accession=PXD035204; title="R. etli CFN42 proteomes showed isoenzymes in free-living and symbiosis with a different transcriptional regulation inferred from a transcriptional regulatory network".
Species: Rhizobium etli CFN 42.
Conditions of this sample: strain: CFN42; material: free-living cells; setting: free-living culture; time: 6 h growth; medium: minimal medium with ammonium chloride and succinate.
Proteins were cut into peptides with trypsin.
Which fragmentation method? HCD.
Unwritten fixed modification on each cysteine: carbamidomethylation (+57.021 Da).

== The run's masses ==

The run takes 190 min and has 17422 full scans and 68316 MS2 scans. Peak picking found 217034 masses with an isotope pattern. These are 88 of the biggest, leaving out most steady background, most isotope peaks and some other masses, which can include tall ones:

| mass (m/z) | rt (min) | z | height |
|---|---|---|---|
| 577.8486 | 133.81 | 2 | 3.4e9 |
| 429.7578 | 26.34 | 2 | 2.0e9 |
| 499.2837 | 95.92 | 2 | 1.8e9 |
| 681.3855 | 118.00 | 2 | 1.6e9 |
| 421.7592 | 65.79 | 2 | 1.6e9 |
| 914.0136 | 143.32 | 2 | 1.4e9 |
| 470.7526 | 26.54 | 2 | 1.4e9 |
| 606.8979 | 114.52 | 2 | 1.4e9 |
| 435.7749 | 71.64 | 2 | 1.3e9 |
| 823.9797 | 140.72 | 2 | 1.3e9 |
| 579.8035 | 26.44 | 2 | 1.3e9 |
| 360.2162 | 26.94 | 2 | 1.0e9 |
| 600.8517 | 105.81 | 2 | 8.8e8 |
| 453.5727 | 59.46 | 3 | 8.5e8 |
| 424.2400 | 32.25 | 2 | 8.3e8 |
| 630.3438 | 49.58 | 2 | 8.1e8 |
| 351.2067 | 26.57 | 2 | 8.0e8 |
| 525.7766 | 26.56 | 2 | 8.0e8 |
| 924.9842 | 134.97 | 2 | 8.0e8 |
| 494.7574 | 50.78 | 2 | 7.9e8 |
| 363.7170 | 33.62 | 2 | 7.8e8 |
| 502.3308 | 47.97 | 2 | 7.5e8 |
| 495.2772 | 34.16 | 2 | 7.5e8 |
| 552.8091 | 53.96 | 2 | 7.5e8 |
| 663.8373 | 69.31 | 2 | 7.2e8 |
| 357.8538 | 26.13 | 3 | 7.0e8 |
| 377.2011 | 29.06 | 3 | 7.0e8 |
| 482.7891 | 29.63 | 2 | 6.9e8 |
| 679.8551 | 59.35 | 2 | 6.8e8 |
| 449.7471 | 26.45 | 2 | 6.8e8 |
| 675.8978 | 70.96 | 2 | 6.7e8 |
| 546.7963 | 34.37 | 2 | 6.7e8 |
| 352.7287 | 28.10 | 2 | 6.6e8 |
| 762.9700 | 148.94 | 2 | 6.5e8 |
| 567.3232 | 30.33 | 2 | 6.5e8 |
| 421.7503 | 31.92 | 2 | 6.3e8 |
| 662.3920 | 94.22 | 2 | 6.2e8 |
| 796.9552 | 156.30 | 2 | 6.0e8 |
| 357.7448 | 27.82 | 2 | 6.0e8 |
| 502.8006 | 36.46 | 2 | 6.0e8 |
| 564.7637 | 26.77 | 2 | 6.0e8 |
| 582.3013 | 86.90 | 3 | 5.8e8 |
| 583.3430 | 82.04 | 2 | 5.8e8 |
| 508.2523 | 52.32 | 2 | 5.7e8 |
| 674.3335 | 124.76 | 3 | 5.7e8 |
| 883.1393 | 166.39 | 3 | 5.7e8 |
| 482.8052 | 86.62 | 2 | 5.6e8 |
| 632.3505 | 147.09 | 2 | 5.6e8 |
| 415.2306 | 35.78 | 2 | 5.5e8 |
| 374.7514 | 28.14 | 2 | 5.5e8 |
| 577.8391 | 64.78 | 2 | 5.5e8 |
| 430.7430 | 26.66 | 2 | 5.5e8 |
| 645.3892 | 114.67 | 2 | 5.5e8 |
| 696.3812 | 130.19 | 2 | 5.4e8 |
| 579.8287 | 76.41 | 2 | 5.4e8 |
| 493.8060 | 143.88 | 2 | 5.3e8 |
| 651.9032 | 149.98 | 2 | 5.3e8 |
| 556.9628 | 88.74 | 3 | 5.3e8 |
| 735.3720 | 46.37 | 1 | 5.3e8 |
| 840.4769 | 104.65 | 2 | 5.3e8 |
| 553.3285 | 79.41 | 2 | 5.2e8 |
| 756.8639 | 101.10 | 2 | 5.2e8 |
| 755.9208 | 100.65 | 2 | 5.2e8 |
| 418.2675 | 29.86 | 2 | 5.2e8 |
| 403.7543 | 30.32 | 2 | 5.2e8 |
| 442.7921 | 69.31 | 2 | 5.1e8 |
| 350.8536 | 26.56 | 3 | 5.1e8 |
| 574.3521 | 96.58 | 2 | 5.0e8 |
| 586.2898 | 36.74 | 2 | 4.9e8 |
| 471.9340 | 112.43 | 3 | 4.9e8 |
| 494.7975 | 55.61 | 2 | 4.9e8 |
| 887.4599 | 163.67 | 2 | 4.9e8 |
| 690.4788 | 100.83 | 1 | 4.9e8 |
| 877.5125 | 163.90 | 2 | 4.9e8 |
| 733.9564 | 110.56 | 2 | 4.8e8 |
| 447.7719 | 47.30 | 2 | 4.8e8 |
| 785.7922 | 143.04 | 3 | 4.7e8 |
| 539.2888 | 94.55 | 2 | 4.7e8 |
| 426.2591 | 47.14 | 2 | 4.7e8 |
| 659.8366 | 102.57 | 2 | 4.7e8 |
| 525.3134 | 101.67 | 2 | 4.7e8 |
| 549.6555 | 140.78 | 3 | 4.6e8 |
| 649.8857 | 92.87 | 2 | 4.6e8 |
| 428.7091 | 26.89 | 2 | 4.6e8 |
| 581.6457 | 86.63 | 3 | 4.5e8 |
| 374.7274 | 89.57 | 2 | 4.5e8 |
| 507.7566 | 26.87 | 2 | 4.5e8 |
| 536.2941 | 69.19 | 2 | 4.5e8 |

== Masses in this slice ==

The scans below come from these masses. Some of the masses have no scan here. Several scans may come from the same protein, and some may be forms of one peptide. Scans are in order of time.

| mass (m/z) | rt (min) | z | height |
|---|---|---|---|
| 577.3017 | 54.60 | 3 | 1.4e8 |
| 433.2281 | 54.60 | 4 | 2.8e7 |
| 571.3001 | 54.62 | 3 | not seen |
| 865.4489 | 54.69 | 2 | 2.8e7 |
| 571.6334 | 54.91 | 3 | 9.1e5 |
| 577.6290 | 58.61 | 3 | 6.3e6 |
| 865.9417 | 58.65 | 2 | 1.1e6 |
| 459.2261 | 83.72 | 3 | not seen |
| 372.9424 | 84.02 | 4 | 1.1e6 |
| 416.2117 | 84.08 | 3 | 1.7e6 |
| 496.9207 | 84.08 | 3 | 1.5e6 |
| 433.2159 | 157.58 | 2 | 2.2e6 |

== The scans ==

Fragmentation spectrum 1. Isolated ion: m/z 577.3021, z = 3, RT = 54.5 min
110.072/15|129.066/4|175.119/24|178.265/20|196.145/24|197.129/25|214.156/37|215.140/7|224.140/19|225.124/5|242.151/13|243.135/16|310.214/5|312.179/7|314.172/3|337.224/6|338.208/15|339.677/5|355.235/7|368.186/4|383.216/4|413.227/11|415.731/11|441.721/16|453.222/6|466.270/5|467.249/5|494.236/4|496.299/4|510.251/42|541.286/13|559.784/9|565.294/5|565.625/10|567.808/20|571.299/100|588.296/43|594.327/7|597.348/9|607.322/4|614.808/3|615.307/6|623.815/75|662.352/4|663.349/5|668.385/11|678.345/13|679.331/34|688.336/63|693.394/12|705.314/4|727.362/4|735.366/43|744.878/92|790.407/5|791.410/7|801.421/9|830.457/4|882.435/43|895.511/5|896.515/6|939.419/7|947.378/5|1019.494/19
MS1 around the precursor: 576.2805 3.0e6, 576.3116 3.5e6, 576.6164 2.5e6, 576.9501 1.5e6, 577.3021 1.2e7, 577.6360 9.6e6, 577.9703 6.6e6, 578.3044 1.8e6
Peaks accounted for: 175.119 (y1), 312.179 (y2), 413.227 (y3), 541.286 (y4), 678.345 (y5), 339.677 (y5++), 735.366 (y6), 368.186 (y6++), 882.435 (y7), 441.721 (y7++), 1019.494 (y8), 510.251 (y8++), 559.784 (y9++), 588.296 (y10++), 623.815 (y11++), 688.336 (y12++), 744.878 (y13++), 801.421 (y14++), 242.151 (b2), 355.235 (b3), 614.808 (y11-H2O++), 615.307 (y11-NH3++), 679.331 (y12-H2O++), 224.140 (b2-H2O), 225.124 (b2-NH3), 337.224 (b3-H2O), 338.208 (b3-NH3), 466.270 (b4-H2O), 467.249 (b4-NH3), 594.327 (b6-H2O), 693.394 (b7-H2O), 830.457 (b8-H2O), 415.731 (b8-H2O++), 214.156 (a2), 571.299 (prec-H2O+++), 129.066 (AG internal), 215.140 (LE-CO internal), 243.135 (LE internal), 314.172 (LEA internal), 110.072 (imm(H))
Call: QLLEAGVHFGHQTHR
Confidence: very high

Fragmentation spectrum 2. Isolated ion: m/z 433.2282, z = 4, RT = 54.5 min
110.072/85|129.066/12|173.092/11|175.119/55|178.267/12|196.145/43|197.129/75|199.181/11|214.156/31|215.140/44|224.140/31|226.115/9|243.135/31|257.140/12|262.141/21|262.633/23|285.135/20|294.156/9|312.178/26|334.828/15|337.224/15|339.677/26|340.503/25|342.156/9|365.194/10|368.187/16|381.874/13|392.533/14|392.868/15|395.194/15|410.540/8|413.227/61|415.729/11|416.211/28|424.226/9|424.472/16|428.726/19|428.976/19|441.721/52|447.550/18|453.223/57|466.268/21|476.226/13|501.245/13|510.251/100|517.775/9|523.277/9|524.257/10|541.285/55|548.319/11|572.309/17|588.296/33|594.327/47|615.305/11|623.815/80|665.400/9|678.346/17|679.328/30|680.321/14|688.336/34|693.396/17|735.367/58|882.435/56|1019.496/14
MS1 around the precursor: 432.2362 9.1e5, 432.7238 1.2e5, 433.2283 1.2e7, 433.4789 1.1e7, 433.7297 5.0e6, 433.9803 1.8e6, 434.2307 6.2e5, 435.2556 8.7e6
Same neutral mass as scan 1, in a different charge state and at about the same time. The peaks in common include scan 1's y6++, y7, y7++, y8, y8++, y10++, y11++ and y12++.
Peaks accounted for: 175.119 (y1), 312.178 (y2), 413.227 (y3), 541.285 (y4), 678.346 (y5), 339.677 (y5++), 735.367 (y6), 368.187 (y6++), 882.435 (y7), 441.721 (y7++), 1019.496 (y8), 510.251 (y8++), 340.503 (y8+++), 588.296 (y10++), 392.533 (y10+++), 623.815 (y11++), 416.211 (y11+++), 688.336 (y12++), 523.277 (y4-H2O), 524.257 (y4-NH3), 262.141 (y4-H2O++), 262.633 (y4-NH3++), 501.245 (y8-H2O++), 615.305 (y11-NH3++), 679.328 (y12-H2O++), 224.140 (b2-H2O), 337.224 (b3-H2O), 466.268 (b4-H2O), 594.327 (b6-H2O), 693.396 (b7-H2O), 415.729 (b8-H2O++), 517.775 (b10-H2O++), 214.156 (a2), 428.726 (prec-H2O++++), 428.976 (prec-NH3++++), 129.066 (AG internal), 215.140 (LE-CO internal), 243.135 (LE internal), 257.140 (HF-CO internal), 285.135 (HF internal), 294.156 (GVH internal), 342.156 (HFG internal), 365.194 (AGVH internal), 110.072 (imm(H)), 392.868 (y10+++ isotope)
Call: QLLEAGVHFGHQTHR
Confidence: very high

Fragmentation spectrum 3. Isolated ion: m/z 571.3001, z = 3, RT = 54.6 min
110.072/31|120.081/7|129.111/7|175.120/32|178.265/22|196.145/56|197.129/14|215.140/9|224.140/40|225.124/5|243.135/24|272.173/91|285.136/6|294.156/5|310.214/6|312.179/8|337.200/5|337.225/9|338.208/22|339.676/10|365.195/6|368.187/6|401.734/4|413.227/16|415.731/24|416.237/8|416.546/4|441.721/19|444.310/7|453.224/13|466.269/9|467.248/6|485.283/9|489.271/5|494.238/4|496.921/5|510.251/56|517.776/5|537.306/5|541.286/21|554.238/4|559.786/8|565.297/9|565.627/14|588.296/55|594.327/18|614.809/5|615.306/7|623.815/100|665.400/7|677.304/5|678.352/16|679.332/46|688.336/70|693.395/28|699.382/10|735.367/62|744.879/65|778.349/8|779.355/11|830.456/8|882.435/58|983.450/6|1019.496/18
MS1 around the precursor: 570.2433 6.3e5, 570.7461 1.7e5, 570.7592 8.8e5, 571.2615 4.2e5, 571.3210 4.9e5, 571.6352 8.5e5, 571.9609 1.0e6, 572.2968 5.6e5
Peaks accounted for: no assignments
Call: no reliable match

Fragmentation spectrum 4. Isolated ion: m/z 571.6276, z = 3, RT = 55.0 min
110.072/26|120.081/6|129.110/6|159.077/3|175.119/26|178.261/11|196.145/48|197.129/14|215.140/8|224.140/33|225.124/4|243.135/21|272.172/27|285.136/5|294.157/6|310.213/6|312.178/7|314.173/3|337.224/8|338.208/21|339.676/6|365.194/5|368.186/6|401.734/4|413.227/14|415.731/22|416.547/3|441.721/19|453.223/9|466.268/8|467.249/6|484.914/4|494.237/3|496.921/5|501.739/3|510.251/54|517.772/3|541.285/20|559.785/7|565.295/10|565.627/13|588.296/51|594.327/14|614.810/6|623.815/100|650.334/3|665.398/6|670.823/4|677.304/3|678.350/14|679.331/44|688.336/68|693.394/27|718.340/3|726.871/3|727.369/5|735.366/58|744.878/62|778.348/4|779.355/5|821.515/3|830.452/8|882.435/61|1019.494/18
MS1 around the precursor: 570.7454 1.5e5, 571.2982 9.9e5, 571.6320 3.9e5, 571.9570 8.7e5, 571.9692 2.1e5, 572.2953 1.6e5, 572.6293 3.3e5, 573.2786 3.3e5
Relative to scan 2, the neutral mass is about 17.02 Da lighter. Shared peaks include scan 2's y6++, y7, y7++, y8, y8++, y10++, y11++ and y12++.
Peaks accounted for: 175.119 (y1), 312.178 (y2), 413.227 (y3), 541.285 (y4), 678.350 (y5), 339.676 (y5++), 735.366 (y6), 368.186 (y6++), 882.435 (y7), 441.721 (y7++), 1019.494 (y8), 510.251 (y8++), 559.785 (y9++), 588.296 (y10++), 623.815 (y11++), 688.336 (y12++), 744.878 (y13++), 496.921 (y13+++), 225.124 (b2), 338.208 (b3), 467.249 (b4), 718.340 (y6-NH3), 501.739 (y8-NH3++), 614.810 (y11-H2O++), 679.331 (y12-H2O++), 197.129 (a2), 310.213 (a3), 565.627 (prec-H2O+++), 215.140 (LE-CO internal), 243.135 (LE internal), 285.136 (HF internal), 294.157 (GVH internal), 314.173 (LEA internal), 365.194 (AGVH internal), 110.072 (imm(H)), 120.081 (imm(F))
Call: [Gln->pyro-Glu]-QLLEAGVHFGHQTHR
Confidence: very high

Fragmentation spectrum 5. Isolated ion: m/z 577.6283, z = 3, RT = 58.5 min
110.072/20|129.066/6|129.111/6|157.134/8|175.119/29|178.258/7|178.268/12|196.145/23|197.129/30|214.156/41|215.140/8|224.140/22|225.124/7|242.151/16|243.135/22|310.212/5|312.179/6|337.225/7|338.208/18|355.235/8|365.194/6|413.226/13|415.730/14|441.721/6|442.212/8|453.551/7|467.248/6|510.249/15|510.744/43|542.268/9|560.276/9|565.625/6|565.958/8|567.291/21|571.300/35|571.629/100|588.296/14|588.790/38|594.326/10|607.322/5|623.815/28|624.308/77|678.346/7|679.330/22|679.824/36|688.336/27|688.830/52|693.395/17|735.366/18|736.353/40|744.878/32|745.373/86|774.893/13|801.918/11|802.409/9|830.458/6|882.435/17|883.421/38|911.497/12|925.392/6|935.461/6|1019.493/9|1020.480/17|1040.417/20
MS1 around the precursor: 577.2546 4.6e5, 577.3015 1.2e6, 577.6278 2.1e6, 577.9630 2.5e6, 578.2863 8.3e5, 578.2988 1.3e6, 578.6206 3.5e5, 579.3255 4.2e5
Relative to scan 1, this peptide measures about 0.98 Da heavier. The peaks in common include scan 1's b2, b3, y1, y2 and y3. Moved by the same mass, divided by the ion's charge: scan 1's y4 to 542.268, y5 to 679.330, y6 to 736.353, y7 to 883.421, y7++ to 442.212.
Peaks accounted for: 175.119 (y1), 312.179 (y2), 413.226 (y3), 542.268 (y4), 679.330 (y5), 736.353 (y6), 883.421 (y7), 442.212 (y7++), 1020.480 (y8), 510.744 (y8++), 560.276 (y9++), 588.790 (y10++), 624.308 (y11++), 688.830 (y12++), 745.373 (y13++), 801.918 (y14++), 242.151 (b2), 355.235 (b3), 679.824 (y12-H2O++), 224.140 (b2-H2O), 225.124 (b2-NH3), 337.225 (b3-H2O), 338.208 (b3-NH3), 467.248 (b4-NH3), 594.326 (b6-H2O), 693.395 (b7-H2O), 830.458 (b8-H2O), 415.730 (b8-H2O++), 214.156 (a2), 571.629 (prec-H2O+++), 129.066 (AG internal), 215.140 (LE-CO internal), 243.135 (LE internal), 365.194 (AGVH internal), 110.072 (imm(H))
Call: QLLEAGVHFGHQ[Deamidated]THR
Confidence: very high

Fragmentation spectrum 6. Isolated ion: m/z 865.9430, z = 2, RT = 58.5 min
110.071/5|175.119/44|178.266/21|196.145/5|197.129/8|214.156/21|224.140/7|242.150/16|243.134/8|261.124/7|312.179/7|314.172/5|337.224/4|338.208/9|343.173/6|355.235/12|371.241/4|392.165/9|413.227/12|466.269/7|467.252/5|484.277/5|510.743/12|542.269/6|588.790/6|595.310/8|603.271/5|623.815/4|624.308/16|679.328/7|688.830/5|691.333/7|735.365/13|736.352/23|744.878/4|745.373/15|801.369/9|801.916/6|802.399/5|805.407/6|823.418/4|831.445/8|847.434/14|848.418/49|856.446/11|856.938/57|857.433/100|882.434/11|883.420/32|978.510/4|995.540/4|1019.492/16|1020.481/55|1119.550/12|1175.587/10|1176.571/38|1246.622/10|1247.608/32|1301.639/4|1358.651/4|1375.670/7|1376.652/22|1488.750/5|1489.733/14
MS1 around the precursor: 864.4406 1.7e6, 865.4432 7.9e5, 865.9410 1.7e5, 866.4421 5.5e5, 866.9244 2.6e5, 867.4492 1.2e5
Same neutral mass as scan 5, at another charge and at about the same time. Recurring here: that scan's y7, y8, y8++, y10++, y11++, y12++, y13++ and y14++.
Peaks accounted for: 175.119 (y1), 312.179 (y2), 413.227 (y3), 542.269 (y4), 679.328 (y5), 736.352 (y6), 883.420 (y7), 1020.481 (y8), 510.743 (y8++), 1119.550 (y9), 1176.571 (y10), 588.790 (y10++), 1247.608 (y11), 624.308 (y11++), 1376.652 (y12), 688.830 (y12++), 1489.733 (y13), 745.373 (y13++), 801.916 (y14++), 242.150 (b2), 355.235 (b3), 484.277 (b4), 995.540 (b9), 595.310 (b11++), 1358.651 (y12-H2O), 224.140 (b2-H2O), 337.224 (b3-H2O), 338.208 (b3-NH3), 466.269 (b4-H2O), 467.252 (b4-NH3), 831.445 (b8-NH3), 978.510 (b9-NH3), 1301.639 (b12-NH3), 214.156 (a2), 856.938 (prec-H2O++), 857.433 (prec-NH3++), 243.134 (LE internal), 314.172 (LEA internal), 110.071 (imm(H))
Call: QLLEAGVHFGHQ[Deamidated]THR
Confidence: very high

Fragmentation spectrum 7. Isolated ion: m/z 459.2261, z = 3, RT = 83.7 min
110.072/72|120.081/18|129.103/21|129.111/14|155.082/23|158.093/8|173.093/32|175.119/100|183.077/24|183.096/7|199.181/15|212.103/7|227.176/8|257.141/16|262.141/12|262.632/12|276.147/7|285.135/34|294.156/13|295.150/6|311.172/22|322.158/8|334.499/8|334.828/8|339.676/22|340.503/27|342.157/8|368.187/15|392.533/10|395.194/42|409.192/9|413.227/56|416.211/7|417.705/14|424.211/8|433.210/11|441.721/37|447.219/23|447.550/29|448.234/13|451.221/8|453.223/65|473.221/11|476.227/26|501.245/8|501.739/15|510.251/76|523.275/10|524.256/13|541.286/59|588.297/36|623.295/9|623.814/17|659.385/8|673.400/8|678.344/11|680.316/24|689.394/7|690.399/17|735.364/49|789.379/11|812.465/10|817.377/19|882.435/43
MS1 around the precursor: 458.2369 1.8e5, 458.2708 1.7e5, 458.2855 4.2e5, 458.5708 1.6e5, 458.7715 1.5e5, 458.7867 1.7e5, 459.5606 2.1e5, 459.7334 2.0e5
Against scan 2, the neutral mass is about 354.23 Da lighter. Recurring here: scan 2's y6++, y7, y7++, y8++, y10++, y10+++, y11++ and y11+++.
Peaks accounted for: 175.119 (y1), 413.227 (y3), 541.286 (y4), 678.344 (y5), 339.676 (y5++), 735.364 (y6), 368.187 (y6++), 882.435 (y7), 441.721 (y7++), 510.251 (y8++), 588.297 (y10++), 392.533 (y10+++), 623.814 (y11++), 416.211 (y11+++), 158.093 (y1-NH3), 295.150 (y2-NH3), 523.275 (y4-H2O), 524.256 (y4-NH3), 262.141 (y4-H2O++), 262.632 (y4-NH3++), 433.210 (y7-NH3++), 501.245 (y8-H2O++), 501.739 (y8-NH3++), 183.077 (b2-H2O), 476.227 (b5-H2O), 623.295 (b6-H2O), 680.316 (b7-H2O), 817.377 (b8-H2O), 409.192 (b8-H2O++), 473.221 (b9-H2O++), 173.093 (a2), 453.223 (prec-H2O+++), 257.141 (HF-CO internal), 285.135 (HF internal), 294.156 (GVH internal), 342.157 (HFG internal), 110.072 (imm(H)), 120.081 (imm(F))
Call: EAGVHFGHQTHR
Confidence: very high

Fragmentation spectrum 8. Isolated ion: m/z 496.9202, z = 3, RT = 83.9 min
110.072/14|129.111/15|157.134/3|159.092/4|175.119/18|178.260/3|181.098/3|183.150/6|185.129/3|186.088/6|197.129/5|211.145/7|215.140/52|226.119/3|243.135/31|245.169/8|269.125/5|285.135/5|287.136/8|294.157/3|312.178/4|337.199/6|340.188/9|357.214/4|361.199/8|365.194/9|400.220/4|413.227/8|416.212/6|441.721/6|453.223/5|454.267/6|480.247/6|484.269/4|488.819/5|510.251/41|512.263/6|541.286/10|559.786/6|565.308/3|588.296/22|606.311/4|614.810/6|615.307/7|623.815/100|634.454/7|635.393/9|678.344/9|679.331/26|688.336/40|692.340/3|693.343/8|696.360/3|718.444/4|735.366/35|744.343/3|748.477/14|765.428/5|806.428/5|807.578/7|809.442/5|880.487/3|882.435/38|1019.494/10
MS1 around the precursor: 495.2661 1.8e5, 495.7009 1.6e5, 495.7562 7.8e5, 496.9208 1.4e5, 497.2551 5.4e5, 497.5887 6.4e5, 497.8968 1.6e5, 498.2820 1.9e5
Relative to scan 7, the neutral mass is about 113.08 Da heavier. Shared peaks include that scan's y5, y6, y7, y7++, y8++, y10++, y11++ and y11+++.
Peaks accounted for: 175.119 (y1), 312.178 (y2), 413.227 (y3), 541.286 (y4), 678.344 (y5), 735.366 (y6), 882.435 (y7), 441.721 (y7++), 1019.494 (y8), 510.251 (y8++), 559.786 (y9++), 588.296 (y10++), 623.815 (y11++), 416.212 (y11+++), 688.336 (y12++), 243.135 (b2), 614.810 (y11-H2O++), 615.307 (y11-NH3++), 679.331 (y12-H2O++), 215.140 (a2), 285.135 (HF internal), 294.157 (GVH internal), 365.194 (AGVH internal), 110.072 (imm(H))
Call: LEAGVHFGHQTHR
Confidence: very high

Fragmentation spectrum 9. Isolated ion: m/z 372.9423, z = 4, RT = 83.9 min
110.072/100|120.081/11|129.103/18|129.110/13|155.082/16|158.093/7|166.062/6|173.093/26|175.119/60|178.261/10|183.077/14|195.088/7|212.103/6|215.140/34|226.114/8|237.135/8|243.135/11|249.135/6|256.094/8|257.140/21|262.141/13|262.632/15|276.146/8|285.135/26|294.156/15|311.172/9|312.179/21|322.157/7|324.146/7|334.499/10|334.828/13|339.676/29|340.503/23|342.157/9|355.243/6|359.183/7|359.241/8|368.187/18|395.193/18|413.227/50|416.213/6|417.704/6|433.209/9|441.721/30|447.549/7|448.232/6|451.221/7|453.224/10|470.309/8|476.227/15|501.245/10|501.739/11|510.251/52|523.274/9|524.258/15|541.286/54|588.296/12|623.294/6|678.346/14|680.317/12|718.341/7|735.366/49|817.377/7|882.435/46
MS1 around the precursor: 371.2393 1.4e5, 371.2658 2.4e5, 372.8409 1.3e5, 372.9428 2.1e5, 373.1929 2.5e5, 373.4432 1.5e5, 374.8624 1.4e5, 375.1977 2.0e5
The same neutral mass as scan 8, at another charge and at about the same time. Shared peaks include scan 8's y4, y5, y6, y7, y7++, y8++, y10++ and y11+++.
Peaks accounted for: 175.119 (y1), 312.179 (y2), 413.227 (y3), 541.286 (y4), 678.346 (y5), 339.676 (y5++), 735.366 (y6), 368.187 (y6++), 882.435 (y7), 441.721 (y7++), 510.251 (y8++), 340.503 (y8+++), 588.296 (y10++), 416.213 (y11+++), 243.135 (b2), 158.093 (y1-NH3), 523.274 (y4-H2O), 524.258 (y4-NH3), 262.141 (y4-H2O++), 262.632 (y4-NH3++), 718.341 (y6-NH3), 359.183 (y6-H2O++), 433.209 (y7-NH3++), 501.245 (y8-H2O++), 501.739 (y8-NH3++), 215.140 (a2), 195.088 (GH internal), 237.135 (VH internal), 257.140 (HF-CO internal), 285.135 (HF internal), 294.156 (GVH internal), 342.157 (HFG internal), 110.072 (imm(H)), 120.081 (imm(F))
Call: LEAGVHFGHQTHR
Confidence: very high

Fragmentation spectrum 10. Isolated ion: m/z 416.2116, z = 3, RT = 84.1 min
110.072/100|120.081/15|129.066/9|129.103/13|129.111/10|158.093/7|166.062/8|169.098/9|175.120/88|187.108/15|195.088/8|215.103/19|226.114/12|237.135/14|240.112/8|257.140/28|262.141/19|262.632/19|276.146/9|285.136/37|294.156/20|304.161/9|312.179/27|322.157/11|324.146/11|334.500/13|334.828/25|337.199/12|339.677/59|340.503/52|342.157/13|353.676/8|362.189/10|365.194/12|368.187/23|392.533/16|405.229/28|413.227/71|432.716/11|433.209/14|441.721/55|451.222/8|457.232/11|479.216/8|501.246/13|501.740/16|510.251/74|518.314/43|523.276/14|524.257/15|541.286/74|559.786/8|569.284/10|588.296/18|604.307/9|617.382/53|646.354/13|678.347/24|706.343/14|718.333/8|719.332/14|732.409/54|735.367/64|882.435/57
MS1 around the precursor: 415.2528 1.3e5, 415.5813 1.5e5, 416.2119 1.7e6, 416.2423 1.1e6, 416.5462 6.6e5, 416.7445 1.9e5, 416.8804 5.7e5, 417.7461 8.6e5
Compared with scan 7, the neutral mass is about 129.04 Da lighter. Recurring here: scan 7's y5++, y6, y6++, y7, y7++, y8++, y10++ and y10+++.
Peaks accounted for: 175.120 (y1), 312.179 (y2), 413.227 (y3), 541.286 (y4), 678.347 (y5), 339.677 (y5++), 735.367 (y6), 368.187 (y6++), 882.435 (y7), 441.721 (y7++), 510.251 (y8++), 340.503 (y8+++), 559.786 (y9++), 588.296 (y10++), 392.533 (y10+++), 129.066 (b2), 365.194 (b4), 569.284 (b6), 706.343 (b7), 353.676 (b7++), 158.093 (y1-NH3), 523.276 (y4-H2O), 524.257 (y4-NH3), 262.141 (y4-H2O++), 262.632 (y4-NH3++), 432.716 (y7-H2O++), 433.209 (y7-NH3++), 501.246 (y8-H2O++), 501.740 (y8-NH3++), 337.199 (a4), 195.088 (GH internal), 237.135 (VH internal), 257.140 (HF-CO internal), 285.136 (HF internal), 294.156 (GVH internal), 342.157 (HFG internal), 479.216 (HFGH internal), 110.072 (imm(H)), 120.081 (imm(F))
Call: AGVHFGHQTHR
Confidence: very high

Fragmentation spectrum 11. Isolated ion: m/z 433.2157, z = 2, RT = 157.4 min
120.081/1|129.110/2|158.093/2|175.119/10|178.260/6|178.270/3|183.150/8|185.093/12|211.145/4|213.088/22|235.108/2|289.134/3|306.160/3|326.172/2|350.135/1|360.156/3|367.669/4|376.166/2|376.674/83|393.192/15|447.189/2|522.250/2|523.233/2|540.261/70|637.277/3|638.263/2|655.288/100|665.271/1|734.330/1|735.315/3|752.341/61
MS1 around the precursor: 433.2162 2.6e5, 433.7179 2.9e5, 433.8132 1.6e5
Peaks accounted for: 175.119 (y1), 306.160 (y2), 393.192 (y3), 540.261 (y4), 655.288 (y5), 752.341 (y6), 376.674 (y6++), 211.145 (b2), 326.172 (b3), 158.093 (y1-NH3), 289.134 (y2-NH3), 376.166 (y3-NH3), 522.250 (y4-H2O), 523.233 (y4-NH3), 637.277 (y5-H2O), 638.263 (y5-NH3), 734.330 (y6-H2O), 735.315 (y6-NH3), 367.669 (y6-H2O++), 183.150 (a2), 185.093 (PD-CO internal), 213.088 (PD internal), 235.108 (FS internal), 350.135 (DFS internal), 360.156 (PDF internal), 447.189 (PDFS internal), 120.081 (imm(F))
Call: LPDFSMR
Confidence: very high

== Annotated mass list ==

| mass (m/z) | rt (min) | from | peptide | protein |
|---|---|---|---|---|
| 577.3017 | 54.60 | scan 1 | QLLEAGVHFGHQTHR | rpsB |
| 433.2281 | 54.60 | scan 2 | QLLEAGVHFGHQTHR | rpsB |
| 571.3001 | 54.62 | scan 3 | unlabelled | - |
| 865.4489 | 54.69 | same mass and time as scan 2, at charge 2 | QLLEAGVHFGHQTHR | rpsB |
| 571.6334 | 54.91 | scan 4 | [Gln->pyro-Glu]-QLLEAGVHFGHQTHR | rpsB |
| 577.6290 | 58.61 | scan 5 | QLLEAGVHFGHQ[Deamidated]THR | rpsB |
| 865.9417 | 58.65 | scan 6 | QLLEAGVHFGHQ[Deamidated]THR | rpsB |
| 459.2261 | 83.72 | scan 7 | EAGVHFGHQTHR | rpsB |
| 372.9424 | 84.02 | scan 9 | LEAGVHFGHQTHR | rpsB |
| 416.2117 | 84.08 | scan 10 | AGVHFGHQTHR | rpsB |
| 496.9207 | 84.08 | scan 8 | LEAGVHFGHQTHR | rpsB |
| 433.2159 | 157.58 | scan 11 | LPDFSMR | rpsB |

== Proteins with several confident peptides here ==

- Scans 1, 2, 4, 5, 6, 7, 8, 9, 10 and 11: 5 peptides of Small ribosomal subunit protein uS2 (rpsB, Q2K8Y7). These scans cover residues 3-24 of its 255 residues.